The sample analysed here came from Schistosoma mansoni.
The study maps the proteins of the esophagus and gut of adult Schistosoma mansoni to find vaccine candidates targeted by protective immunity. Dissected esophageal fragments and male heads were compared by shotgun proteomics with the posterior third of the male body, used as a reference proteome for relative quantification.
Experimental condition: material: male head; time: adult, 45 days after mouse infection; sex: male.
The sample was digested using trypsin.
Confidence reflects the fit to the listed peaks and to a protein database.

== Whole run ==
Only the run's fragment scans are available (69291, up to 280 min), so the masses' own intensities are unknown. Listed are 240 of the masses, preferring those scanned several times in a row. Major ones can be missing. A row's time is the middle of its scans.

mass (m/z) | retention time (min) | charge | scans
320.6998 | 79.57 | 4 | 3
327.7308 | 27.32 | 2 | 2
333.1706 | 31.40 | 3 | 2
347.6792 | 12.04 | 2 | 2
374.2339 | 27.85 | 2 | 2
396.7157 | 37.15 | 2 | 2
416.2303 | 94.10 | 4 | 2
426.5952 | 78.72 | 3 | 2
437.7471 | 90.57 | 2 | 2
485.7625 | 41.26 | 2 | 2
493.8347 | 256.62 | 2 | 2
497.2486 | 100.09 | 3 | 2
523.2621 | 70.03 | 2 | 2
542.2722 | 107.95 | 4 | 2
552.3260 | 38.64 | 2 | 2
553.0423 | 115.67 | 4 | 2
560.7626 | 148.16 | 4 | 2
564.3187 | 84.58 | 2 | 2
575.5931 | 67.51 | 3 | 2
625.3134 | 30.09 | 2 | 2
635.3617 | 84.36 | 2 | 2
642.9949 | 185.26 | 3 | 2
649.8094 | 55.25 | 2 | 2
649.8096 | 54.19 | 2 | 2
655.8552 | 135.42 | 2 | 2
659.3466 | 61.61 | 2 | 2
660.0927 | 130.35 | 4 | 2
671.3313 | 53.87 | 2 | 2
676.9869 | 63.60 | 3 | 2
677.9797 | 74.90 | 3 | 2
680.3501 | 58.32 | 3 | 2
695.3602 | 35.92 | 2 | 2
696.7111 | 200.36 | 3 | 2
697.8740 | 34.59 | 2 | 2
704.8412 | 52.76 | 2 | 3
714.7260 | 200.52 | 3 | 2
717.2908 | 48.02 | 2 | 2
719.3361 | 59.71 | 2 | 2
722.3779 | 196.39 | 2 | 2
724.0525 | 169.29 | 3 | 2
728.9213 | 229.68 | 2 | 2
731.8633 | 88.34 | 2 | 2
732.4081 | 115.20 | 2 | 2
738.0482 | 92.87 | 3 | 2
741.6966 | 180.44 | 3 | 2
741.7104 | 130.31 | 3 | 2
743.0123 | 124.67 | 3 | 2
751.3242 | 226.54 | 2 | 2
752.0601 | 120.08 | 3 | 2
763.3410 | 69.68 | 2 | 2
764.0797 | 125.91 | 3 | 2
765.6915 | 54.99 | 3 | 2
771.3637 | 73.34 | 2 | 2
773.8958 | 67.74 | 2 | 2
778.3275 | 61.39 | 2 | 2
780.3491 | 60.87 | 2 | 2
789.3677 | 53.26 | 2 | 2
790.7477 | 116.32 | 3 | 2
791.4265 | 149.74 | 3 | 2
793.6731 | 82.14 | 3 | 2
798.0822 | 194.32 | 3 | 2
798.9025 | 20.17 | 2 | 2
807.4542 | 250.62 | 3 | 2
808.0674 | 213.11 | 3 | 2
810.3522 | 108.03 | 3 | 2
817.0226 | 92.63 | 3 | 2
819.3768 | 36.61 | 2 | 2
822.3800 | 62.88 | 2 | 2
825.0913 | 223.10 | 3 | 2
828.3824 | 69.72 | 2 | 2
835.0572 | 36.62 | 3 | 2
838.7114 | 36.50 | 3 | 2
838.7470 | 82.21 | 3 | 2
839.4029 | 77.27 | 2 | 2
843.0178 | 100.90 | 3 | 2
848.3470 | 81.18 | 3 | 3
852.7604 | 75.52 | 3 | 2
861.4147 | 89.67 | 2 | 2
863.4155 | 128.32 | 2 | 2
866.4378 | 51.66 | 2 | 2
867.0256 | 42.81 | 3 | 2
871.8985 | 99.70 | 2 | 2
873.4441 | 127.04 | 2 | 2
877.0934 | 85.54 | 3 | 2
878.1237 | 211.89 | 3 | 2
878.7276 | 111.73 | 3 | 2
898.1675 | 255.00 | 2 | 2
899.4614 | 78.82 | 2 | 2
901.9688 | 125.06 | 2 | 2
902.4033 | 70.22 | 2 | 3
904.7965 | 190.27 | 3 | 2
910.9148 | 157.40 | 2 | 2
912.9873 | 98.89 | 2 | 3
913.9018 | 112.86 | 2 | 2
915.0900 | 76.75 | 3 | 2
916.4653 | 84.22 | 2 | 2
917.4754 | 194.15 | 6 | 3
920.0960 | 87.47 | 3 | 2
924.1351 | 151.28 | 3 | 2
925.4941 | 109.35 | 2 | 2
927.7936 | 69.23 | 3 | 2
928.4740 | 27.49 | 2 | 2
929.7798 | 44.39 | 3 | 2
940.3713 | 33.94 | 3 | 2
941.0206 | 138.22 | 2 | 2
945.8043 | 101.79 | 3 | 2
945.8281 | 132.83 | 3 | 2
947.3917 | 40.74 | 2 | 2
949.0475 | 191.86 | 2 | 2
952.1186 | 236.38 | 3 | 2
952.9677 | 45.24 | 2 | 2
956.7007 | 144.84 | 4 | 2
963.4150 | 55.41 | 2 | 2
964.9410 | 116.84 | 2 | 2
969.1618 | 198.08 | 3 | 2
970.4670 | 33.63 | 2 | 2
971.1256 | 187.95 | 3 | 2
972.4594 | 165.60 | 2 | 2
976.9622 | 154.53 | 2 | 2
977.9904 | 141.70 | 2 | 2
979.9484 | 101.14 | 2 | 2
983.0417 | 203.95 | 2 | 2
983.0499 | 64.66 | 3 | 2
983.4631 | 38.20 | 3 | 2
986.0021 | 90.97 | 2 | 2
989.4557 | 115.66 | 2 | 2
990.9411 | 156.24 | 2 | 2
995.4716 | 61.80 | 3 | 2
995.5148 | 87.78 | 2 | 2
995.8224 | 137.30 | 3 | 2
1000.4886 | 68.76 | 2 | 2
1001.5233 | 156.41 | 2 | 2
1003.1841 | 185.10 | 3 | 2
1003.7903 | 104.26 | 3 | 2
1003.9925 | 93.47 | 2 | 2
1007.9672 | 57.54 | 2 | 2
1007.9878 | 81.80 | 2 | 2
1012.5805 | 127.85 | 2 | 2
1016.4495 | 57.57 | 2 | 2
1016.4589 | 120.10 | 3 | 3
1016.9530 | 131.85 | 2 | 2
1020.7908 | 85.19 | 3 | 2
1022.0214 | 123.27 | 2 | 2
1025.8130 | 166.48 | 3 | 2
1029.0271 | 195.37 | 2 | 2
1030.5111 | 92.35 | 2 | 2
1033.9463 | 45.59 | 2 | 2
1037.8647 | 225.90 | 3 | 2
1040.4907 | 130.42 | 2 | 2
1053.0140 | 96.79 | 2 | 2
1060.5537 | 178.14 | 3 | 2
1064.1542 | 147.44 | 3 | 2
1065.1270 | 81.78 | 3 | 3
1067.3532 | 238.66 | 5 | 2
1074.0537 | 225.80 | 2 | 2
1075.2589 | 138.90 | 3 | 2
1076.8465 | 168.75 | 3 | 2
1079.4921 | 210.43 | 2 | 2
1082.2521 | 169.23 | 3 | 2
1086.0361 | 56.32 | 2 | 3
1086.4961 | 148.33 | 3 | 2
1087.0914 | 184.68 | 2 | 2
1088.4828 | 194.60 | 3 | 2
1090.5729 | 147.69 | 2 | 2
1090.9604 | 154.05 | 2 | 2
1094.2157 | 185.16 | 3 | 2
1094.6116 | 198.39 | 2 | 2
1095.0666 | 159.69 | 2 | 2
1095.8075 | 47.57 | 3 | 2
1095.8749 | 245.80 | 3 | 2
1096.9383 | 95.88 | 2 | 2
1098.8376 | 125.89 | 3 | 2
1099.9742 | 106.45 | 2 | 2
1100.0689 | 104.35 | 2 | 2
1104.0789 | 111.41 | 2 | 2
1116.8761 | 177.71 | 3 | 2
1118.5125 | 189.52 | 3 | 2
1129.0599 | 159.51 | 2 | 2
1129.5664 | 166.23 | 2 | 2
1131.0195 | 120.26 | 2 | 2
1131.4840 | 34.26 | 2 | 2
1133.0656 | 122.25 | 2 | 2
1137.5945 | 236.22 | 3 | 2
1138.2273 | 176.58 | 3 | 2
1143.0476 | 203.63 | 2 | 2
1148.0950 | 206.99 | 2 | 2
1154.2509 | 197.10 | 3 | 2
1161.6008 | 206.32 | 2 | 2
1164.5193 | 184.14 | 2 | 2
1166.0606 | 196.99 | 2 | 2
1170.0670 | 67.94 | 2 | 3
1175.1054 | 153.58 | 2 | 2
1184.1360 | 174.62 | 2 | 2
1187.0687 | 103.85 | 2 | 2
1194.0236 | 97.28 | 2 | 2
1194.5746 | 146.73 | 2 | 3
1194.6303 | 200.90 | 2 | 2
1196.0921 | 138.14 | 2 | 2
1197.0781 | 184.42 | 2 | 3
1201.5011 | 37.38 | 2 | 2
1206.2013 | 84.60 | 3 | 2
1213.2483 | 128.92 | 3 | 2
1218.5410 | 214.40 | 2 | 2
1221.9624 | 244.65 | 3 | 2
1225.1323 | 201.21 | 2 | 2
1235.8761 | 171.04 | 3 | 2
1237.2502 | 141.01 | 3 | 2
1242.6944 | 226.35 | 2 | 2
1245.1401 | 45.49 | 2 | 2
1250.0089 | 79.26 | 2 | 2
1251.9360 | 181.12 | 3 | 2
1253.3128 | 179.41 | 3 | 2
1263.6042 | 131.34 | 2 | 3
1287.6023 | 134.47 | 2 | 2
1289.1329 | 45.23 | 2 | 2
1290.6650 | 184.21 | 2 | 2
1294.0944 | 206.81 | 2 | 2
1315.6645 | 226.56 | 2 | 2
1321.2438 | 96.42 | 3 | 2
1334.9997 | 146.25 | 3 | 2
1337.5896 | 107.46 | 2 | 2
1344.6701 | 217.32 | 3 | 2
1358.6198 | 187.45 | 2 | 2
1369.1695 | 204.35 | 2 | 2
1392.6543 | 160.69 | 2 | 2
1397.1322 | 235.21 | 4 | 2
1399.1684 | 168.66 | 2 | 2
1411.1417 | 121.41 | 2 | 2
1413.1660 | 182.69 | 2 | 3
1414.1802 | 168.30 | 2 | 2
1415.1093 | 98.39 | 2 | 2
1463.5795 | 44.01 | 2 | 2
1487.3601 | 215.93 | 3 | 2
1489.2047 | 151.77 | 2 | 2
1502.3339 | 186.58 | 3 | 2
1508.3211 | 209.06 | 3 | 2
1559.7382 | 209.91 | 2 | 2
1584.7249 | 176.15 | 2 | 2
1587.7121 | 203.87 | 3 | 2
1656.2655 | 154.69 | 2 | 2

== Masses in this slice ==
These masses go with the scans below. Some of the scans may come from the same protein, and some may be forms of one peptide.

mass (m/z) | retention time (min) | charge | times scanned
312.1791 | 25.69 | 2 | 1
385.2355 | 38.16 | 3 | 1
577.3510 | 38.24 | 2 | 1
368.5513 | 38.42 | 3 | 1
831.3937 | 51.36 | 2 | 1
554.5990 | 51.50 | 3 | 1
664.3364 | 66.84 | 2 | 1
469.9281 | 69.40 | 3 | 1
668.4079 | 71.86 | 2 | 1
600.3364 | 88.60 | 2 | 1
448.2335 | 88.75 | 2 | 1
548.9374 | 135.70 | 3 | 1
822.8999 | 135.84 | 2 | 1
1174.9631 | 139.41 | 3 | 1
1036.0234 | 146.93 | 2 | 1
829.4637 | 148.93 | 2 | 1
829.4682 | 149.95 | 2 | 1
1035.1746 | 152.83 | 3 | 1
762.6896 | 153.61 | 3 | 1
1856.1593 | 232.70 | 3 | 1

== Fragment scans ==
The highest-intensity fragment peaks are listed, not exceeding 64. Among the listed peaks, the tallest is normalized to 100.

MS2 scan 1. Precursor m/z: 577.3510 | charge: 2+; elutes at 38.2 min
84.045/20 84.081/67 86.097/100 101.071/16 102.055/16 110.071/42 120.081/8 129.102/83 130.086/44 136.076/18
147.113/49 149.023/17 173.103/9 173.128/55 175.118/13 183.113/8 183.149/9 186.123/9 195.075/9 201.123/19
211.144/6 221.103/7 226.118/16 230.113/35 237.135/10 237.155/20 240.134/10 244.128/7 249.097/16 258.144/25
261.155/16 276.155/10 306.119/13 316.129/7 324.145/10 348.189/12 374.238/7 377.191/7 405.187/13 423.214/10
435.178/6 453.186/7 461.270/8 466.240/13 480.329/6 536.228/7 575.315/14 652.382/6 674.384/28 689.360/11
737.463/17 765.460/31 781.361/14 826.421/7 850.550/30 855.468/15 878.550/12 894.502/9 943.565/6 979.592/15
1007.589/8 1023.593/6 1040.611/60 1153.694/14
ID: IPLRPTSIEK (99%)
Ion assignments:
84.045/20[Imm-E-H2O] 84.081/67[Imm-K-NH3] 86.097/100[Imm-L/I] 101.071/16[?] 102.055/16[Imm-E] 110.071/42[?] 120.081/8[?] 129.102/83[y1-H2O] 130.086/44[y1-NH3] 136.076/18[?]
147.113/49[y1] 149.023/17[?] 173.103/9[?] 173.128/55[?] 175.118/13[?] 183.113/8[?] 183.149/9[a2] 186.123/9[?] 195.075/9[?] 201.123/19[?]
211.144/6[b2] 221.103/7[?] 226.118/16[?] 230.113/35[?] 237.135/10[?] 237.155/20[?] 240.134/10[?] 244.128/7[?] 249.097/16[?] 258.144/25[y2-H2O]
261.155/16[?] 276.155/10[y2] 306.119/13[?] 316.129/7[?] 324.145/10[?] 348.189/12[?] 374.238/7[?] 377.191/7[?] 405.187/13[?] 423.214/10[?]
435.178/6[?] 453.186/7[?] 461.270/8[?] 466.240/13[?] 480.329/6[b4] 536.228/7[?] 575.315/14[?] 652.382/6[int. PLRPTS] 674.384/28[?] 689.360/11[?]
737.463/17[a7] 765.460/31[b7] 781.361/14[?] 826.421/7[?] 850.550/30[a8] 855.468/15[?] 878.550/12[b8] 894.502/9[?] 943.565/6[y8] 979.592/15[a9]
1007.589/8[b9] 1023.593/6[y9-NH3] 1040.611/60[y9] 1153.694/14[p]
Looks chimeric with: TQVHWEINK [z=2] - 230.113 -> b2, 261.155 -> y2, 374.238 -> y3, 466.240 -> b4, 689.360 -> y5, 781.361 -> b6, 826.421 -> y6

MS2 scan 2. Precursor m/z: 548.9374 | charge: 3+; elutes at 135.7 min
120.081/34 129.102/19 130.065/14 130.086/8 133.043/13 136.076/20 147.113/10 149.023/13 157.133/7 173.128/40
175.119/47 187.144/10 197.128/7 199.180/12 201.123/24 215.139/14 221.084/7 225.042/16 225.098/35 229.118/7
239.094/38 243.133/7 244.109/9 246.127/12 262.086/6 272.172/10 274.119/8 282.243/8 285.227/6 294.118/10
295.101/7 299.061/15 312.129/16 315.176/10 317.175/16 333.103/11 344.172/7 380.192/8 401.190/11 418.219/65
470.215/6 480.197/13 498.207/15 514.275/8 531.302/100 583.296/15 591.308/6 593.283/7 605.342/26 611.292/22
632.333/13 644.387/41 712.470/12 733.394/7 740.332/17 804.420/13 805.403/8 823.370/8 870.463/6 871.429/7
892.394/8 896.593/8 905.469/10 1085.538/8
ID: SHSWLETC[+57.0215]IIGWR (99%)
Ion assignments:
120.081/34[?] 129.102/19[?] 130.065/14[?] 130.086/8[?] 133.043/13[Imm-C(cam)] 136.076/20[?] 147.113/10[?] 149.023/13[?] 157.133/7[?] 173.128/40[?]
175.119/47[y1] 187.144/10[?] 197.128/7[?] 199.180/12[?] 201.123/24[?] 215.139/14[int. LE-CO] 221.084/7[?] 225.042/16[?] 225.098/35[b2] 229.118/7[?]
239.094/38[?] 243.133/7[int. LE] 244.109/9[int. GW] 246.127/12[?] 262.086/6[int. TC[+57.0215]] 272.172/10[?] 274.119/8[int. SW] 282.243/8[?] 285.227/6[?] 294.118/10[b3-H2O]
295.101/7[?] 299.061/15[?] 312.129/16[b3] 315.176/10[?] 317.175/16[?] 333.103/11[?] 344.172/7[y2-NH3] 380.192/8[?] 401.190/11[y3-NH3] 418.219/65[y3]
470.215/6[a4] 480.197/13[b4-H2O] 498.207/15[b4] 514.275/8[y4-NH3] 531.302/100[y4] 583.296/15[a5] 591.308/6[?] 593.283/7[b5-H2O] 605.342/26[?] 611.292/22[b5]
632.333/13[?] 644.387/41[y5] 712.470/12[?] 733.394/7[?] 740.332/17[b6] 804.420/13[y6] 805.403/8[?] 823.370/8[b7-H2O] 870.463/6[?] 871.429/7[?]
892.394/8[?] 896.593/8[?] 905.469/10[y7] 1085.538/8[?]

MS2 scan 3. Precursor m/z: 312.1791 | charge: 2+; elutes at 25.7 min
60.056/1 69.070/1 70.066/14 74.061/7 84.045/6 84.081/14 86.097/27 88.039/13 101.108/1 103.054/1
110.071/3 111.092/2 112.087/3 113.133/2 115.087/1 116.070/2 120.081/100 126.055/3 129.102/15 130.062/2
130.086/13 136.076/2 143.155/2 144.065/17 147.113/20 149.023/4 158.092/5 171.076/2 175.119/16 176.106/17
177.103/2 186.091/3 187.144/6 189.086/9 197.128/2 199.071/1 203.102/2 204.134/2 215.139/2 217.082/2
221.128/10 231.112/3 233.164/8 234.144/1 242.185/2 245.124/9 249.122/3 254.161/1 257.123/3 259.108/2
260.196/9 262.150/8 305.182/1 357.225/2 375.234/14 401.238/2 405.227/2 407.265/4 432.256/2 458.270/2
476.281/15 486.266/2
ID: not identified

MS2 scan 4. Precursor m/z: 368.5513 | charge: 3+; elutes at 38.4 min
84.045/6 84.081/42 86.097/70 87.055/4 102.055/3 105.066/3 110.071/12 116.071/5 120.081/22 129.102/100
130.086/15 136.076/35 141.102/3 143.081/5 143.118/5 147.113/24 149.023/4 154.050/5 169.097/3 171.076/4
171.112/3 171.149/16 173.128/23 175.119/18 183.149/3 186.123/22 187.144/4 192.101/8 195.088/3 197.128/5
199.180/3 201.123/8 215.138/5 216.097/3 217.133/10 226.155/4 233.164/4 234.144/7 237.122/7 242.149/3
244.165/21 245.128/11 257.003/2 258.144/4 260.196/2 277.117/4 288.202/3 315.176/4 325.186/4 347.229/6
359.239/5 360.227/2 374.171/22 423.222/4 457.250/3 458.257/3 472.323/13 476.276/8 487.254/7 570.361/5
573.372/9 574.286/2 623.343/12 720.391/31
ID: VVGKPFELSK (90%)
Ion assignments:
84.045/6[Imm-E-H2O] 84.081/42[Imm-K-NH3] 86.097/70[Imm-L/I] 87.055/4[?] 102.055/3[Imm-E] 105.066/3[?] 110.071/12[?] 116.071/5[?] 120.081/22[Imm-F] 129.102/100[y1-H2O]
130.086/15[y1-NH3] 136.076/35[?] 141.102/3[?] 143.081/5[?] 143.118/5[?] 147.113/24[y1] 149.023/4[?] 154.050/5[?] 169.097/3[?] 171.076/4[?]
171.112/3[?] 171.149/16[a2] 173.128/23[?] 175.119/18[?] 183.149/3[?] 186.123/22[?] 187.144/4[?] 192.101/8[?] 195.088/3[?] 197.128/5[?]
199.180/3[?] 201.123/8[?] 215.138/5[?] 216.097/3[?] 217.133/10[?] 226.155/4[?] 233.164/4[?] 234.144/7[y2] 237.122/7[?] 242.149/3[?]
244.165/21[?] 245.128/11[?] 257.003/2[?] 258.144/4[?] 260.196/2[?] 277.117/4[?] 288.202/3[?] 315.176/4[?] 325.186/4[?] 347.229/6[y3]
359.239/5[?] 360.227/2[?] 374.171/22[int. PFE] 423.222/4[?] 457.250/3[?] 458.257/3[y4-H2O] 472.323/13[?] 476.276/8[y4] 487.254/7[int. PFEL] 570.361/5[?]
573.372/9[?] 574.286/2[int. PFELS] 623.343/12[y5] 720.391/31[y6]

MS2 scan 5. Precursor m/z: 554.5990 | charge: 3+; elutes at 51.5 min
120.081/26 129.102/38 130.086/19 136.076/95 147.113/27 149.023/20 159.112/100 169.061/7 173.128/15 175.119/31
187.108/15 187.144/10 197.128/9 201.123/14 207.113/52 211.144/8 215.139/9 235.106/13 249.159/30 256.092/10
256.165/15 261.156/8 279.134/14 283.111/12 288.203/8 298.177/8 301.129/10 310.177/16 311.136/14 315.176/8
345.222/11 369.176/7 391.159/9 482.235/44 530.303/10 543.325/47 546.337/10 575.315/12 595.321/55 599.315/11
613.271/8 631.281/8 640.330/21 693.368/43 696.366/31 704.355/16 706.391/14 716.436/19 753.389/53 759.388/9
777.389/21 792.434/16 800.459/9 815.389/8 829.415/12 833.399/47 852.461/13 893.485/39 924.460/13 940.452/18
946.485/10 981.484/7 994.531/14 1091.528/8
ID: SVEGSYVYHSGSVYK (90%)
Ion assignments:
120.081/26[?] 129.102/38[y1-H2O] 130.086/19[y1-NH3] 136.076/95[Imm-Y] 147.113/27[y1] 149.023/20[?] 159.112/100[a2] 169.061/7[?] 173.128/15[?] 175.119/31[?]
187.108/15[b2] 187.144/10[?] 197.128/9[?] 201.123/14[?] 207.113/52[?] 211.144/8[?] 215.139/9[?] 235.106/13[?] 249.159/30[?] 256.092/10[?]
256.165/15[?] 261.156/8[?] 279.134/14[?] 283.111/12[?] 288.203/8[?] 298.177/8[?] 301.129/10[?] 310.177/16[y2] 311.136/14[?] 315.176/8[?]
345.222/11[?] 369.176/7[?] 391.159/9[?] 482.235/44[?] 530.303/10[?] 543.325/47[?] 546.337/10[?] 575.315/12[?] 595.321/55[?] 599.315/11[?]
613.271/8[?] 631.281/8[?] 640.330/21[y6] 693.368/43[?] 696.366/31[?] 704.355/16[?] 706.391/14[?] 716.436/19[?] 753.389/53[?] 759.388/9[?]
777.389/21[y7] 792.434/16[?] 800.459/9[?] 815.389/8[?] 829.415/12[?] 833.399/47[?] 852.461/13[?] 893.485/39[?] 924.460/13[?] 940.452/18[y8]
946.485/10[?] 981.484/7[?] 994.531/14[?] 1091.528/8[?]
Looks chimeric with: ITTVYNQIR [z=2] - 175.119 -> y1, 215.139 -> b2, 288.203 -> y2, 530.303 -> y4, 693.368 -> y5, 792.434 -> y6, 893.485 -> y7, 994.531 -> y8

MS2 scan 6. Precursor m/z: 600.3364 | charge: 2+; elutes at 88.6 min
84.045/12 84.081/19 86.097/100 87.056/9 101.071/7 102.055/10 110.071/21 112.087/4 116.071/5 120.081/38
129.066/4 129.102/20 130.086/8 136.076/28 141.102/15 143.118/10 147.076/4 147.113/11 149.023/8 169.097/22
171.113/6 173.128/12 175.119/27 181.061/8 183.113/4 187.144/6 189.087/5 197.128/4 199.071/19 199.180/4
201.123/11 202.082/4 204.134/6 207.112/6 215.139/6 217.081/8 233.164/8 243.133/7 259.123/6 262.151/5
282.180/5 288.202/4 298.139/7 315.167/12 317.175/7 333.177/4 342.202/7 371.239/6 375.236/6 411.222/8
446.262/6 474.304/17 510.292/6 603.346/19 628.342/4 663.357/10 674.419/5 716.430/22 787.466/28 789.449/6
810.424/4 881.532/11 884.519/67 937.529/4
ID: ESVPAIEVISR (99%)
Ion assignments:
84.045/12[Imm-E-H2O] 84.081/19[?] 86.097/100[Imm-L/I] 87.056/9[?] 101.071/7[?] 102.055/10[a1] 110.071/21[?] 112.087/4[Imm-R-NH3] 116.071/5[?] 120.081/38[?]
129.066/4[?] 129.102/20[?] 130.086/8[?] 136.076/28[?] 141.102/15[int. PA-CO] 143.118/10[?] 147.076/4[?] 147.113/11[?] 149.023/8[?] 169.097/22[int. PA]
171.113/6[?] 173.128/12[int. IS-CO] 175.119/27[y1] 181.061/8[?] 183.113/4[int. IS-H2O] 187.144/6[?] 189.087/5[a2] 197.128/4[int. VP] 199.071/19[b2-H2O] 199.180/4[?]
201.123/11[int. IS] 202.082/4[?] 204.134/6[?] 207.112/6[?] 215.139/6[int. IE-CO] 217.081/8[b2] 233.164/8[?] 243.133/7[int. IE] 259.123/6[?] 262.151/5[y2]
282.180/5[int. PAI] 288.202/4[?] 298.139/7[b3-H2O] 315.167/12[?] 317.175/7[?] 333.177/4[?] 342.202/7[int. IEV] 371.239/6[?] 375.236/6[y3] 411.222/8[int. PAIE]
446.262/6[?] 474.304/17[y4] 510.292/6[int. PAIEV] 603.346/19[y5] 628.342/4[?] 663.357/10[?] 674.419/5[?] 716.430/22[y6] 787.466/28[y7] 789.449/6[?]
810.424/4[?] 881.532/11[?] 884.519/67[y8] 937.529/4[?]

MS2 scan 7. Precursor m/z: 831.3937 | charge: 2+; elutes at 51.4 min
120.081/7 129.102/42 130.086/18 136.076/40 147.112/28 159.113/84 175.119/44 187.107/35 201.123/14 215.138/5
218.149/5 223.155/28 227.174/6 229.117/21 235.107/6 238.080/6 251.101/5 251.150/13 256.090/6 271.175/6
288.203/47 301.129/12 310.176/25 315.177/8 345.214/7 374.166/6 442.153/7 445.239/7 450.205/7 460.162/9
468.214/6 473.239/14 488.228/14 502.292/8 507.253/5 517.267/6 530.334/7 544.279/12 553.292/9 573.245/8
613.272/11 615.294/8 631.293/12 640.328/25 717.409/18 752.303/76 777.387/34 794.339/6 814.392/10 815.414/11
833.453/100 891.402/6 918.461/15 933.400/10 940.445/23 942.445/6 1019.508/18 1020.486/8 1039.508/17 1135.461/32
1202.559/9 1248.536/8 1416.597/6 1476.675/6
The same neutral mass as scan 5, at another charge and at about the same time. Recurring here: that scan's b2, y1, y2, y6, y7 and y8.
ID: SVEGSYVYHSGSVYK (99%)
Ion assignments:
120.081/7[?] 129.102/42[y1-H2O] 130.086/18[y1-NH3] 136.076/40[Imm-Y] 147.112/28[y1] 159.113/84[a2] 175.119/44[?] 187.107/35[b2] 201.123/14[?] 215.138/5[?]
218.149/5[?] 223.155/28[?] 227.174/6[?] 229.117/21[?] 235.107/6[?] 238.080/6[?] 251.101/5[?] 251.150/13[?] 256.090/6[?] 271.175/6[?]
288.203/47[?] 301.129/12[?] 310.176/25[y2] 315.177/8[?] 345.214/7[?] 374.166/6[?] 442.153/7[?] 445.239/7[?] 450.205/7[?] 460.162/9[?]
468.214/6[?] 473.239/14[?] 488.228/14[?] 502.292/8[?] 507.253/5[?] 517.267/6[?] 530.334/7[?] 544.279/12[?] 553.292/9[y5] 573.245/8[?]
613.272/11[?] 615.294/8[?] 631.293/12[?] 640.328/25[y6] 717.409/18[?] 752.303/76[?] 777.387/34[y7] 794.339/6[?] 814.392/10[?] 815.414/11[?]
833.453/100[?] 891.402/6[?] 918.461/15[?] 933.400/10[?] 940.445/23[y8] 942.445/6[?] 1019.508/18[?] 1020.486/8[?] 1039.508/17[y9] 1135.461/32[?]
1202.559/9[?] 1248.536/8[?] 1416.597/6[?] 1476.675/6[?]

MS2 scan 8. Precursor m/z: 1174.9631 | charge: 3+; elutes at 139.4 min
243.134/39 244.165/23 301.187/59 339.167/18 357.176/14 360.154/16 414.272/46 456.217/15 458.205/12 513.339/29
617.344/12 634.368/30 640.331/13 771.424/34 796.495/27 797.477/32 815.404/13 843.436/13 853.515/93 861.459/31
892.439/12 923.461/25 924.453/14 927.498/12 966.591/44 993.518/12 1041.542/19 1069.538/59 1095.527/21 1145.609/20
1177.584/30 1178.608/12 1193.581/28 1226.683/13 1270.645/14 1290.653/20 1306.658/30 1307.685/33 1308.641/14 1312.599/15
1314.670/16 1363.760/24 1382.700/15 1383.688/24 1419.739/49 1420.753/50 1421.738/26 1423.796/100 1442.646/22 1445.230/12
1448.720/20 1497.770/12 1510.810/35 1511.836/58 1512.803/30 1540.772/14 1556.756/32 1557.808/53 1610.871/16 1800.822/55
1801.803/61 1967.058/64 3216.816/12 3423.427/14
ID: ELATGSNIHGNVLIHPTASVSPTC[+57.0215]VLGPSVVIGPK with an M+1 precursor (80%)
Ion assignments:
243.134/39[b2] 244.165/23[y2] 301.187/59[y3] 339.167/18[?] 357.176/14[int. PTAS] 360.154/16[int. TGSN] 414.272/46[y4] 456.217/15[?] 458.205/12[int. PTC[+57.0215]V] 513.339/29[y5]
617.344/12[?] 634.368/30[?] 640.331/13[?] 771.424/34[?] 796.495/27[y8] 797.477/32[?] 815.404/13[?] 843.436/13[?] 853.515/93[y9] 861.459/31[?]
892.439/12[?] 923.461/25[b9] 924.453/14[?] 927.498/12[?] 966.591/44[y10] 993.518/12[?] 1041.542/19[b21-NH3++] 1069.538/59[?] 1095.527/21[?] 1145.609/20[?]
1177.584/30[?] 1178.608/12[?] 1193.581/28[b12] 1226.683/13[?] 1270.645/14[?] 1290.653/20[?] 1306.658/30[b13] 1307.685/33[?] 1308.641/14[?] 1312.599/15[?]
1314.670/16[?] 1363.760/24[?] 1382.700/15[?] 1383.688/24[?] 1419.739/49[b14] 1420.753/50[b14 M+1] 1421.738/26[?] 1423.796/100[y14] 1442.646/22[?] 1445.230/12[?]
1448.720/20[?] 1497.770/12[?] 1510.810/35[y15] 1511.836/58[?] 1512.803/30[?] 1540.772/14[?] 1556.756/32[?] 1557.808/53[?] 1610.871/16[?] 1800.822/55[?]
1801.803/61[?] 1967.058/64[?] 3216.816/12[?] 3423.427/14[?]

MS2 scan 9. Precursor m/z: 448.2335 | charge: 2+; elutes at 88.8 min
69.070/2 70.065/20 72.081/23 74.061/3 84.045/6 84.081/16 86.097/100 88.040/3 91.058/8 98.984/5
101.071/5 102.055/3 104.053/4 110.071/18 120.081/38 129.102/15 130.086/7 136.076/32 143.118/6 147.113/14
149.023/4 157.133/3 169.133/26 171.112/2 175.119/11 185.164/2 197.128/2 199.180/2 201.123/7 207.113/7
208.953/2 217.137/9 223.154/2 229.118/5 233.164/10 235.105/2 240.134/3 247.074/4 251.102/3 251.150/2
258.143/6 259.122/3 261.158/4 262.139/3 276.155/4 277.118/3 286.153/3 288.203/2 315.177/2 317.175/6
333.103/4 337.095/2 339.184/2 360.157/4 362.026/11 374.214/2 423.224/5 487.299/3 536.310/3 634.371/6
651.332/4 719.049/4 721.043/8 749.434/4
ID: LMDLFEK (99%)
Ion assignments:
69.070/2[?] 70.065/20[?] 72.081/23[?] 74.061/3[?] 84.045/6[Imm-E-H2O] 84.081/16[Imm-K-NH3] 86.097/100[Imm-L/I] 88.040/3[Imm-D] 91.058/8[?] 98.984/5[?]
101.071/5[?] 102.055/3[Imm-E] 104.053/4[Imm-M] 110.071/18[?] 120.081/38[Imm-F] 129.102/15[y1-H2O] 130.086/7[y1-NH3] 136.076/32[?] 143.118/6[?] 147.113/14[y1]
149.023/4[?] 157.133/3[?] 169.133/26[?] 171.112/2[?] 175.119/11[?] 185.164/2[?] 197.128/2[?] 199.180/2[?] 201.123/7[?] 207.113/7[?]
208.953/2[?] 217.137/9[a2] 223.154/2[?] 229.118/5[?] 233.164/10[?] 235.105/2[?] 240.134/3[?] 247.074/4[?] 251.102/3[?] 251.150/2[?]
258.143/6[y2-H2O] 259.122/3[?] 261.158/4[?] 262.139/3[?] 276.155/4[y2] 277.118/3[?] 286.153/3[?] 288.203/2[?] 315.177/2[?] 317.175/6[?]
333.103/4[?] 337.095/2[?] 339.184/2[?] 360.157/4[b3] 362.026/11[?] 374.214/2[?] 423.224/5[y3] 487.299/3[?] 536.310/3[y4] 634.371/6[?]
651.332/4[y5] 719.049/4[?] 721.043/8[?] 749.434/4[?]

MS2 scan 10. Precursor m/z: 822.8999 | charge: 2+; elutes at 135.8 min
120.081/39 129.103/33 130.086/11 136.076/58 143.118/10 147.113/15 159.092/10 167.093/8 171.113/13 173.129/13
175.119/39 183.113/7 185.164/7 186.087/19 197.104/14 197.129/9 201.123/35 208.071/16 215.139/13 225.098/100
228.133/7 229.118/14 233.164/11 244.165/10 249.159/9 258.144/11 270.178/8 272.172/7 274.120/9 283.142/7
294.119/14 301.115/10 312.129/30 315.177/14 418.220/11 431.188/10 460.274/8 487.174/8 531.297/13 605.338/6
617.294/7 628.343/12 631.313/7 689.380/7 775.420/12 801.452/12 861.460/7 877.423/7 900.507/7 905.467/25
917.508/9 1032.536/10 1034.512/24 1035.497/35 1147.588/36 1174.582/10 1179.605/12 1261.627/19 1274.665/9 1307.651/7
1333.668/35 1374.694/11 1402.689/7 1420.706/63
The same neutral mass as scan 2, in a different charge state and at about the same time. Shared peaks include scan 2's b2, b3, y1, y3, y4 and y7.
ID: SHSWLETC[+57.0215]IIGWR (99%)
Ion assignments:
120.081/39[?] 129.103/33[?] 130.086/11[?] 136.076/58[?] 143.118/10[?] 147.113/15[?] 159.092/10[Imm-W] 167.093/8[?] 171.113/13[?] 173.129/13[?]
175.119/39[y1] 183.113/7[?] 185.164/7[?] 186.087/19[?] 197.104/14[a2] 197.129/9[?] 201.123/35[?] 208.071/16[?] 215.139/13[?] 225.098/100[b2]
228.133/7[?] 229.118/14[?] 233.164/11[?] 244.165/10[?] 249.159/9[?] 258.144/11[?] 270.178/8[?] 272.172/7[?] 274.120/9[?] 283.142/7[?]
294.119/14[b3-H2O] 301.115/10[?] 312.129/30[b3] 315.177/14[?] 418.220/11[y3] 431.188/10[?] 460.274/8[?] 487.174/8[?] 531.297/13[y4] 605.338/6[?]
617.294/7[?] 628.343/12[?] 631.313/7[?] 689.380/7[?] 775.420/12[?] 801.452/12[?] 861.460/7[?] 877.423/7[?] 900.507/7[?] 905.467/25[y7]
917.508/9[?] 1032.536/10[?] 1034.512/24[y8] 1035.497/35[?] 1147.588/36[y9] 1174.582/10[?] 1179.605/12[?] 1261.627/19[?] 1274.665/9[?] 1307.651/7[?]
1333.668/35[y10] 1374.694/11[?] 1402.689/7[y11-H2O] 1420.706/63[y11]

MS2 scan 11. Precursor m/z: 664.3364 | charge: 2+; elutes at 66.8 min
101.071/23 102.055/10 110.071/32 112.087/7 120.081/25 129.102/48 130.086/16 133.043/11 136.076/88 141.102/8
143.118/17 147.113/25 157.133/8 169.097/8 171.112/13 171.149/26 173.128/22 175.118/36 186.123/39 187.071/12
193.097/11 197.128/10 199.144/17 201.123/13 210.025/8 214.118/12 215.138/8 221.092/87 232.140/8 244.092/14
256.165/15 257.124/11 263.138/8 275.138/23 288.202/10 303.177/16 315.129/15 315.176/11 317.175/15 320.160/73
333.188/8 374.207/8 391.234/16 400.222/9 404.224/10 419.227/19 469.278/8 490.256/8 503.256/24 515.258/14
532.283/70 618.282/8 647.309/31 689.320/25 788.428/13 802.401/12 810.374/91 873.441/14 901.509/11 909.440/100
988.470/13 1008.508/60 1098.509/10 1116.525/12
ID: YGVVVYDQATGR (99%)
Ion assignments:
101.071/23[Imm-Q] 102.055/10[?] 110.071/32[?] 112.087/7[Imm-R-NH3] 120.081/25[?] 129.102/48[?] 130.086/16[?] 133.043/11[?] 136.076/88[Imm-Y] 141.102/8[?]
143.118/17[?] 147.113/25[?] 157.133/8[?] 169.097/8[?] 171.112/13[?] 171.149/26[int. VV-CO] 173.128/22[?] 175.118/36[y1] 186.123/39[?] 187.071/12[?]
193.097/11[a2] 197.128/10[?] 199.144/17[int. VV] 201.123/13[?] 210.025/8[?] 214.118/12[?] 215.138/8[?] 221.092/87[b2] 232.140/8[y2] 244.092/14[int. DQ]
256.165/15[int. GVV] 257.124/11[?] 263.138/8[int. VY] 275.138/23[?] 288.202/10[?] 303.177/16[?] 315.129/15[int. DQA] 315.176/11[y3-H2O] 317.175/15[?] 320.160/73[b3]
333.188/8[y3] 374.207/8[?] 391.234/16[a4] 400.222/9[?] 404.224/10[y4] 419.227/19[b4] 469.278/8[?] 490.256/8[?] 503.256/24[?] 515.258/14[y5-NH3]
532.283/70[y5] 618.282/8[?] 647.309/31[y6] 689.320/25[?] 788.428/13[?] 802.401/12[?] 810.374/91[y7] 873.441/14[?] 901.509/11[?] 909.440/100[y8]
988.470/13[?] 1008.508/60[y9] 1098.509/10[?] 1116.525/12[?]

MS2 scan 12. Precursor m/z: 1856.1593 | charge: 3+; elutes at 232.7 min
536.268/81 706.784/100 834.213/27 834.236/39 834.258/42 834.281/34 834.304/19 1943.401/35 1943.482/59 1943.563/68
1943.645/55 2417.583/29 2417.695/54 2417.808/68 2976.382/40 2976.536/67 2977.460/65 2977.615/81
ID: not identified

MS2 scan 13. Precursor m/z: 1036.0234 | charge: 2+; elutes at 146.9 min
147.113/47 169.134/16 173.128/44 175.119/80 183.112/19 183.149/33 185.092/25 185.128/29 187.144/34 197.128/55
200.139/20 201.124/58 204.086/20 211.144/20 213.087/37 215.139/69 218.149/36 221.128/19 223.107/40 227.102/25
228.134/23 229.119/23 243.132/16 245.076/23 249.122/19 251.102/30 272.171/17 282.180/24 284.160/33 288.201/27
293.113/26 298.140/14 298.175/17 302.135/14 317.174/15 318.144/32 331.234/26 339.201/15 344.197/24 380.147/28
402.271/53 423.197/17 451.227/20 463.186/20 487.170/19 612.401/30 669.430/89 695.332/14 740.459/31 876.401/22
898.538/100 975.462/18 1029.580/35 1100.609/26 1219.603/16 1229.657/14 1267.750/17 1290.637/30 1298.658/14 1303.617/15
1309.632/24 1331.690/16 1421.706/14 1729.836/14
ID: ITFSYETEAMGTAGPIALAK (99%)
Ion assignments:
147.113/47[y1] 169.134/16[?] 173.128/44[?] 175.119/80[?] 183.112/19[?] 183.149/33[?] 185.092/25[?] 185.128/29[?] 187.144/34[a2] 197.128/55[b2-H2O]
200.139/20[y2-H2O] 201.124/58[y2-NH3] 204.086/20[?] 211.144/20[?] 213.087/37[?] 215.139/69[b2] 218.149/36[y2] 221.128/19[?] 223.107/40[?] 227.102/25[?]
228.134/23[?] 229.119/23[?] 243.132/16[?] 245.076/23[?] 249.122/19[?] 251.102/30[?] 272.171/17[?] 282.180/24[int. PIA] 284.160/33[?] 288.201/27[?]
293.113/26[?] 298.140/14[?] 298.175/17[?] 302.135/14[int. TEA] 317.174/15[?] 318.144/32[?] 331.234/26[y3] 339.201/15[int. AGPI] 344.197/24[b3-H2O] 380.147/28[int. SYE]
402.271/53[y4] 423.197/17[?] 451.227/20[?] 463.186/20[?] 487.170/19[?] 612.401/30[y6] 669.430/89[y7] 695.332/14[?] 740.459/31[y8] 876.401/22[?]
898.538/100[y10] 975.462/18[?] 1029.580/35[y11] 1100.609/26[y12] 1219.603/16[?] 1229.657/14[y13] 1267.750/17[?] 1290.637/30[?] 1298.658/14[?] 1303.617/15[?]
1309.632/24[?] 1331.690/16[?] 1421.706/14[?] 1729.836/14[?]

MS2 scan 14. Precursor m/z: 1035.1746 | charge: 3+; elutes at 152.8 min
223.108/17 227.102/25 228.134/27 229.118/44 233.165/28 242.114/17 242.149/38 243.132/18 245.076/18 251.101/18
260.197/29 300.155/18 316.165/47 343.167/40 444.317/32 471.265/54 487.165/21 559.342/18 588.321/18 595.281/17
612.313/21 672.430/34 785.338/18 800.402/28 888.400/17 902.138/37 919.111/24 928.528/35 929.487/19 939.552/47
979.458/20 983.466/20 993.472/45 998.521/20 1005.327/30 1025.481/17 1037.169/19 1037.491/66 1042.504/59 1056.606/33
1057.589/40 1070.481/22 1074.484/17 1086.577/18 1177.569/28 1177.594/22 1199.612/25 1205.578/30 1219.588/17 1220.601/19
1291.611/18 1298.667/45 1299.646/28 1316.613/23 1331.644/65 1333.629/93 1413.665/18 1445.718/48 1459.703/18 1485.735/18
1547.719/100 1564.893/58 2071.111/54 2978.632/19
ID: HHDRHHLSLSSSHIHPSISSRPMYER (60%)
Ion assignments:
223.108/17[?] 227.102/25[?] 228.134/27[?] 229.118/44[?] 233.165/28[?] 242.114/17[?] 242.149/38[?] 243.132/18[?] 245.076/18[?] 251.101/18[?]
260.197/29[?] 300.155/18[?] 316.165/47[?] 343.167/40[?] 444.317/32[?] 471.265/54[?] 487.165/21[?] 559.342/18[?] 588.321/18[?] 595.281/17[?]
612.313/21[?] 672.430/34[?] 785.338/18[?] 800.402/28[?] 888.400/17[?] 902.138/37[?] 919.111/24[?] 928.528/35[?] 929.487/19[?] 939.552/47[?]
979.458/20[?] 983.466/20[b17++] 993.472/45[?] 998.521/20[?] 1005.327/30[?] 1025.481/17[y8] 1037.169/19[?] 1037.491/66[?] 1042.504/59[y18++] 1056.606/33[?]
1057.589/40[?] 1070.481/22[?] 1074.484/17[?] 1086.577/18[?] 1177.569/28[?] 1177.594/22[?] 1199.612/25[?] 1205.578/30[?] 1219.588/17[?] 1220.601/19[b10]
1291.611/18[?] 1298.667/45[?] 1299.646/28[?] 1316.613/23[?] 1331.644/65[?] 1333.629/93[?] 1413.665/18[?] 1445.718/48[?] 1459.703/18[y12] 1485.735/18[?]
1547.719/100[?] 1564.893/58[?] 2071.111/54[?] 2978.632/19[?]
Looks chimeric with: RGEKPTMQNYQVDLNDC[+57.0215]GPMVLDALIK [z=3] - 260.197 -> y2, 444.317 -> y4, 471.265 -> b4, 559.342 -> y5, 672.430 -> y6, 800.402 -> b7, 1056.606 -> y10, 1333.629 -> b11, 1547.719 -> b13

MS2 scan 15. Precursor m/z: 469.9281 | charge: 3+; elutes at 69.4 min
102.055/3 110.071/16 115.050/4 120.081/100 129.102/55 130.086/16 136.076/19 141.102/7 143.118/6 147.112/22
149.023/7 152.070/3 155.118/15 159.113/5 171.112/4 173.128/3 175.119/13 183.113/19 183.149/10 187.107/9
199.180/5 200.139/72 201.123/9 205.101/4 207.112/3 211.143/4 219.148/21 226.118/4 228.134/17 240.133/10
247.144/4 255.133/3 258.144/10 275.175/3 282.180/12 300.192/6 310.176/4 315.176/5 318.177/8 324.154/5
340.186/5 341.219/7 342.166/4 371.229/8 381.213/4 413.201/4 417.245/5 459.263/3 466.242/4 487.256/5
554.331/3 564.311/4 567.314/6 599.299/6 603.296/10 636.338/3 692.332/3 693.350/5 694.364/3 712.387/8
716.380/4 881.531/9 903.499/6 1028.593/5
ID: FVEKPIEFVGNK with an M+1 precursor (95%)
Ion assignments:
102.055/3[Imm-E] 110.071/16[?] 115.050/4[?] 120.081/100[Imm-F] 129.102/55[y1-H2O] 130.086/16[y1-NH3] 136.076/19[?] 141.102/7[?] 143.118/6[?] 147.112/22[y1]
149.023/7[?] 152.070/3[?] 155.118/15[?] 159.113/5[?] 171.112/4[?] 173.128/3[?] 175.119/13[?] 183.113/19[?] 183.149/10[?] 187.107/9[?]
199.180/5[?] 200.139/72[?] 201.123/9[?] 205.101/4[?] 207.112/3[?] 211.143/4[?] 219.148/21[a2] 226.118/4[?] 228.134/17[?] 240.133/10[?]
247.144/4[b2] 255.133/3[?] 258.144/10[?] 275.175/3[?] 282.180/12[?] 300.192/6[?] 310.176/4[?] 315.176/5[?] 318.177/8[y3] 324.154/5[?]
340.186/5[int. PIE] 341.219/7[?] 342.166/4[?] 371.229/8[?] 381.213/4[?] 413.201/4[?] 417.245/5[y4] 459.263/3[?] 466.242/4[?] 487.256/5[b4-NH3]
554.331/3[?] 564.311/4[y5] 567.314/6[?] 599.299/6[?] 603.296/10[?] 636.338/3[?] 692.332/3[?] 693.350/5[y6] 694.364/3[?] 712.387/8[?]
716.380/4[?] 881.531/9[?] 903.499/6[y8] 1028.593/5[?]

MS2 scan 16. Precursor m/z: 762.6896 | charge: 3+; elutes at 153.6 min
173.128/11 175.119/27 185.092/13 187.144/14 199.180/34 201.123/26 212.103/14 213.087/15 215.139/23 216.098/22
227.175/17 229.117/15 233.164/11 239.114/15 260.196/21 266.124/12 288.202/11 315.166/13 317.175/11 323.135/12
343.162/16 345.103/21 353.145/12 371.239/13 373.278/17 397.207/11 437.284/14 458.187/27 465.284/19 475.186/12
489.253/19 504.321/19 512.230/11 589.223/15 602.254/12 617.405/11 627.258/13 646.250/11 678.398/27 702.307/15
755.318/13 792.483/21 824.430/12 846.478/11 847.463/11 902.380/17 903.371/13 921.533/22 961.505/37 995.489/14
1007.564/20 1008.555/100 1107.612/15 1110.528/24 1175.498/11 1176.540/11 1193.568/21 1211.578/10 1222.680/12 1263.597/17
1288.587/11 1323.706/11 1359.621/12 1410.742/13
ID: ETQNFIGHAIC[+57.0215]LFQDDSYK (90%)
Ion assignments:
173.128/11[?] 175.119/27[?] 185.092/13[?] 187.144/14[?] 199.180/34[?] 201.123/26[?] 212.103/14[?] 213.087/15[b2-H2O] 215.139/23[?] 216.098/22[?]
227.175/17[?] 229.117/15[?] 233.164/11[?] 239.114/15[?] 260.196/21[?] 266.124/12[?] 288.202/11[?] 315.166/13[?] 317.175/11[?] 323.135/12[?]
343.162/16[?] 345.103/21[?] 353.145/12[?] 371.239/13[?] 373.278/17[?] 397.207/11[y3] 437.284/14[?] 458.187/27[?] 465.284/19[?] 475.186/12[?]
489.253/19[?] 504.321/19[?] 512.230/11[y4] 589.223/15[?] 602.254/12[b5-H2O] 617.405/11[?] 627.258/13[y5] 646.250/11[?] 678.398/27[?] 702.307/15[?]
755.318/13[y6] 792.483/21[?] 824.430/12[?] 846.478/11[?] 847.463/11[?] 902.380/17[y7] 903.371/13[?] 921.533/22[?] 961.505/37[?] 995.489/14[?]
1007.564/20[?] 1008.555/100[?] 1107.612/15[?] 1110.528/24[?] 1175.498/11[y9] 1176.540/11[?] 1193.568/21[?] 1211.578/10[?] 1222.680/12[?] 1263.597/17[?]
1288.587/11[y10] 1323.706/11[?] 1359.621/12[y11] 1410.742/13[?]

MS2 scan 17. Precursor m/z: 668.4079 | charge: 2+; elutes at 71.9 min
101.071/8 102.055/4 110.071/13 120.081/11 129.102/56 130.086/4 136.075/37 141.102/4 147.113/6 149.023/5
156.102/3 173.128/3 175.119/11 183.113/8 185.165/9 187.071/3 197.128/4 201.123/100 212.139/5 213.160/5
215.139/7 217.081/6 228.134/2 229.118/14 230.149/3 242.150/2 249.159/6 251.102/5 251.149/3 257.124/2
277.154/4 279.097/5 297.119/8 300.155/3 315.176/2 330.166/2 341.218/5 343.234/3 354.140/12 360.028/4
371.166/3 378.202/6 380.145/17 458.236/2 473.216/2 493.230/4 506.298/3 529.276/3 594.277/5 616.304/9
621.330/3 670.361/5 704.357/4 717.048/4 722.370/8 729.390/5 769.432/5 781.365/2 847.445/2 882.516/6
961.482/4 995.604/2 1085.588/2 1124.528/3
ID: LVQILVHTGVTR (90%)
Ion assignments:
101.071/8[Imm-Q] 102.055/4[?] 110.071/13[Imm-H] 120.081/11[?] 129.102/56[?] 130.086/4[?] 136.075/37[?] 141.102/4[?] 147.113/6[?] 149.023/5[?]
156.102/3[?] 173.128/3[?] 175.119/11[y1] 183.113/8[?] 185.165/9[a2] 187.071/3[?] 197.128/4[?] 201.123/100[?] 212.139/5[?] 213.160/5[b2]
215.139/7[?] 217.081/6[?] 228.134/2[?] 229.118/14[?] 230.149/3[?] 242.150/2[?] 249.159/6[?] 251.102/5[?] 251.149/3[?] 257.124/2[?]
277.154/4[?] 279.097/5[?] 297.119/8[?] 300.155/3[?] 315.176/2[?] 330.166/2[?] 341.218/5[b3] 343.234/3[?] 354.140/12[?] 360.028/4[?]
371.166/3[?] 378.202/6[?] 380.145/17[?] 458.236/2[?] 473.216/2[?] 493.230/4[?] 506.298/3[?] 529.276/3[?] 594.277/5[?] 616.304/9[?]
621.330/3[?] 670.361/5[y6] 704.357/4[?] 717.048/4[?] 722.370/8[?] 729.390/5[?] 769.432/5[y7] 781.365/2[?] 847.445/2[?] 882.516/6[y8]
961.482/4[?] 995.604/2[y9] 1085.588/2[?] 1124.528/3[?]

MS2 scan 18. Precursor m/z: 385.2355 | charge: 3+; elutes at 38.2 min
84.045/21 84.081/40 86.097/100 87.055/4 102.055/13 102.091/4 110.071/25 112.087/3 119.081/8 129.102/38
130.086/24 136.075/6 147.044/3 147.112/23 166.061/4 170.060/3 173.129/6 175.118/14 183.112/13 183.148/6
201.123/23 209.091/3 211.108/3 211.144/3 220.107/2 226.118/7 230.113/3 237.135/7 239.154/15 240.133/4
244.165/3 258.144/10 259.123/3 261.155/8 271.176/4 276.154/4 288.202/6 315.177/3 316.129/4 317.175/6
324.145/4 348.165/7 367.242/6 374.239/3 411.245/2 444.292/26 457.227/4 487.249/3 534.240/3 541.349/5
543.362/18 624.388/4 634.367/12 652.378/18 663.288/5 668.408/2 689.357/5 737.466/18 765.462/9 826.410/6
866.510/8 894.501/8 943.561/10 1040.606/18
The same neutral mass as scan 1, at another charge and at about the same time. Recurring here: scan 1's b2, b7, y1, y2, y8 and y9.
ID: IPLRPTSIEK (99%)
Ion assignments:
84.045/21[Imm-E-H2O] 84.081/40[Imm-K-NH3] 86.097/100[Imm-L/I] 87.055/4[?] 102.055/13[Imm-E] 102.091/4[?] 110.071/25[?] 112.087/3[Imm-R-NH3] 119.081/8[?] 129.102/38[y1-H2O]
130.086/24[y1-NH3] 136.075/6[?] 147.044/3[?] 147.112/23[y1] 166.061/4[?] 170.060/3[?] 173.129/6[?] 175.118/14[?] 183.112/13[?] 183.148/6[a2]
201.123/23[?] 209.091/3[?] 211.108/3[?] 211.144/3[b2] 220.107/2[?] 226.118/7[?] 230.113/3[?] 237.135/7[?] 239.154/15[?] 240.133/4[?]
244.165/3[?] 258.144/10[y2-H2O] 259.123/3[?] 261.155/8[?] 271.176/4[?] 276.154/4[y2] 288.202/6[?] 315.177/3[?] 316.129/4[?] 317.175/6[?]
324.145/4[?] 348.165/7[?] 367.242/6[int. PLR] 374.239/3[?] 411.245/2[?] 444.292/26[?] 457.227/4[?] 487.249/3[?] 534.240/3[?] 541.349/5[?]
543.362/18[?] 624.388/4[?] 634.367/12[?] 652.378/18[int. PLRPTS] 663.288/5[?] 668.408/2[?] 689.357/5[?] 737.466/18[a7] 765.462/9[b7] 826.410/6[?]
866.510/8[?] 894.501/8[?] 943.561/10[y8] 1040.606/18[y9]

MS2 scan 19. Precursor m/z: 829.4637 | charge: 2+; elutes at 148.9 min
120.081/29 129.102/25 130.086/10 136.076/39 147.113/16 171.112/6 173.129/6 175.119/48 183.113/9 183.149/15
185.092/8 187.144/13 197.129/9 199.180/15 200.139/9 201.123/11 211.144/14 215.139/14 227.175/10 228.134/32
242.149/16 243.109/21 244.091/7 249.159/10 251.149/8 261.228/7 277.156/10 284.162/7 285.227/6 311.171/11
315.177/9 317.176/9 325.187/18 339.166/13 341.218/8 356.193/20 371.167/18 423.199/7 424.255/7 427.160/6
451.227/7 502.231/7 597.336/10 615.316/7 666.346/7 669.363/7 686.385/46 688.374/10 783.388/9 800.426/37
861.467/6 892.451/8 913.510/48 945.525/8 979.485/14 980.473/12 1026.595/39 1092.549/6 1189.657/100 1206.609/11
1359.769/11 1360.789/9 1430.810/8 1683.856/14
ID: INAGIYLLNPSVIDR (99%)
Ion assignments:
120.081/29[?] 129.102/25[?] 130.086/10[?] 136.076/39[Imm-Y] 147.113/16[?] 171.112/6[int. GI] 173.129/6[?] 175.119/48[y1] 183.113/9[?] 183.149/15[?]
185.092/8[int. PS] 187.144/13[?] 197.129/9[?] 199.180/15[int. LL-CO] 200.139/9[a2] 201.123/11[?] 211.144/14[?] 215.139/14[?] 227.175/10[int. LL] 228.134/32[b2]
242.149/16[int. AGI] 243.109/21[int. NAG] 244.091/7[?] 249.159/10[int. IY-CO] 251.149/8[?] 261.228/7[?] 277.156/10[int. IY] 284.162/7[int. PSV] 285.227/6[?] 311.171/11[?]
315.177/9[?] 317.176/9[?] 325.187/18[int. LNP] 339.166/13[b4-NH3] 341.218/8[int. LLN] 356.193/20[b4] 371.167/18[?] 423.199/7[?] 424.255/7[?] 427.160/6[?]
451.227/7[?] 502.231/7[?] 597.336/10[?] 615.316/7[b6-NH3] 666.346/7[?] 669.363/7[y6-NH3] 686.385/46[y6] 688.374/10[?] 783.388/9[?] 800.426/37[y7]
861.467/6[?] 892.451/8[?] 913.510/48[y8] 945.525/8[?] 979.485/14[?] 980.473/12[?] 1026.595/39[y9] 1092.549/6[?] 1189.657/100[y10] 1206.609/11[?]
1359.769/11[y12] 1360.789/9[?] 1430.810/8[y13] 1683.856/14[?]

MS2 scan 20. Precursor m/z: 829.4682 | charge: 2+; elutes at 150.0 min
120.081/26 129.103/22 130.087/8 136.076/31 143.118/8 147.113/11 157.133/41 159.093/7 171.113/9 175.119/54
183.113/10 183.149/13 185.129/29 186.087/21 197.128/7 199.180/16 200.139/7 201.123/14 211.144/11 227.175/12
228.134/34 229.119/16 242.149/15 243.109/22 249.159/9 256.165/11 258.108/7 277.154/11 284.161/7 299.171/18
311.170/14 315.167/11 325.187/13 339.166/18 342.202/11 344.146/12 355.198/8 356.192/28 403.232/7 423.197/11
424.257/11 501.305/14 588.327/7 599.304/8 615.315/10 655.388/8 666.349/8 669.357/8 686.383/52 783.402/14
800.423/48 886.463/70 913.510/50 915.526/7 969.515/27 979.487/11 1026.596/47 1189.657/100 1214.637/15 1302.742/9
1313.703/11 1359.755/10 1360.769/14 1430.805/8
Same precursor as scan 19. The peaks in common include that scan's y1, y6, y7, y8, y9, y10, y12 and y13.
ID: INAGIYLLNPSVIDR (99%)
Ion assignments:
120.081/26[?] 129.103/22[?] 130.087/8[?] 136.076/31[Imm-Y] 143.118/8[int. GI-CO] 147.113/11[?] 157.133/41[?] 159.093/7[?] 171.113/9[int. GI] 175.119/54[y1]
183.113/10[?] 183.149/13[?] 185.129/29[?] 186.087/21[int. NA] 197.128/7[?] 199.180/16[int. LL-CO] 200.139/7[a2] 201.123/14[int. ID-CO] 211.144/11[?] 227.175/12[int. LL]
228.134/34[b2] 229.119/16[int. ID] 242.149/15[int. AGI] 243.109/22[int. NAG] 249.159/9[int. IY-CO] 256.165/11[?] 258.108/7[?] 277.154/11[int. IY] 284.161/7[int. PSV] 299.171/18[b3]
311.170/14[?] 315.167/11[?] 325.187/13[int. LNP] 339.166/18[b4-NH3] 342.202/11[?] 344.146/12[?] 355.198/8[?] 356.192/28[b4] 403.232/7[y3] 423.197/11[?]
424.257/11[?] 501.305/14[?] 588.327/7[?] 599.304/8[?] 615.315/10[b6-NH3] 655.388/8[?] 666.349/8[?] 669.357/8[y6-NH3] 686.383/52[y6] 783.402/14[y7-NH3]
800.423/48[y7] 886.463/70[?] 913.510/50[y8] 915.526/7[?] 969.515/27[?] 979.487/11[?] 1026.596/47[y9] 1189.657/100[y10] 1214.637/15[?] 1302.742/9[y11]
1313.703/11[?] 1359.755/10[y12] 1360.769/14[y12 M+1] 1430.805/8[y13]

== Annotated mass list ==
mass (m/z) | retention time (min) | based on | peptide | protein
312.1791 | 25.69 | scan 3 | no label | -
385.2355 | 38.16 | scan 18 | IPLRPTSIEK | mannose-1-phosphate guanylyltransferase (A0A3Q0KDS2)
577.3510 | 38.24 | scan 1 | IPLRPTSIEK | mannose-1-phosphate guanylyltransferase (A0A3Q0KDS2)
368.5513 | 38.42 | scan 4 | VVGKPFELSK | Rab GDP dissociation inhibitor (G4VC26)
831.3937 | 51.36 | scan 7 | SVEGSYVYHSGSVYK | Rab GDP dissociation inhibitor (G4VC26)
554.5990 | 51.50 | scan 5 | SVEGSYVYHSGSVYK | Rab GDP dissociation inhibitor (G4VC26)
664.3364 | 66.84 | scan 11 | YGVVVYDQATGR | mannose-1-phosphate guanylyltransferase (A0A3Q0KDS2)
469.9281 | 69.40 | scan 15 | FVEKPIEFVGNK with an M+1 precursor | mannose-1-phosphate guanylyltransferase (A0A3Q0KDS2)
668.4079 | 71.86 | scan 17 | LVQILVHTGVTR | Rab GDP dissociation inhibitor (G4VC26)
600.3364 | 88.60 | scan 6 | ESVPAIEVISR | Rab GDP dissociation inhibitor (G4VC26)
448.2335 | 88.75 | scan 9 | LMDLFEK | Rab GDP dissociation inhibitor (G4VC26)
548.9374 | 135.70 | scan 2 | SHSWLETC[+57.0215]IIGWR | mannose-1-phosphate guanylyltransferase (A0A3Q0KDS2)
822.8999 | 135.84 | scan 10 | SHSWLETC[+57.0215]IIGWR | mannose-1-phosphate guanylyltransferase (A0A3Q0KDS2)
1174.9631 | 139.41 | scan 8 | ELATGSNIHGNVLIHPTASVSPTC[+57.0215]VLGPSVVIGPK with an M+1 precursor (uncertain) | mannose-1-phosphate guanylyltransferase (A0A3Q0KDS2), if the peptide is right
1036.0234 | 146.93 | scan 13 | ITFSYETEAMGTAGPIALAK | mannose-1-phosphate guanylyltransferase (A0A3Q0KDS2)
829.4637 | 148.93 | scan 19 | INAGIYLLNPSVIDR | mannose-1-phosphate guanylyltransferase (A0A3Q0KDS2)
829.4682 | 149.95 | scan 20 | INAGIYLLNPSVIDR | mannose-1-phosphate guanylyltransferase (A0A3Q0KDS2)
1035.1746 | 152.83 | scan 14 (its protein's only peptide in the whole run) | HHDRHHLSLSSSHIHPSISSRPMYER (uncertain) | CST complex subunit CTC1 (A0A3Q0KRT0), if the peptide is right (rests on one peptide)
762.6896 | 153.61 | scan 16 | ETQNFIGHAIC[+57.0215]LFQDDSYK | Rab GDP dissociation inhibitor (G4VC26)
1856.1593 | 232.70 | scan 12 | no label | -

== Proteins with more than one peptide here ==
- Scans 1, 2, 10, 11, 13, 15, 18, 19 and 20: 6 peptides of mannose-1-phosphate guanylyltransferase (A0A3Q0KDS2). These scans cover residues 78-97, 147-158, 162-198 and 303-315 of its 364 residues. Scan 8 may belong here too.
- Scans 4, 5, 6, 7, 9, 16 and 17: 6 peptides of Rab GDP dissociation inhibitor (G4VC26). These scans cover residues 85-96, 102-116, 129-135, 183-212 and 428-437 of its 446 residues.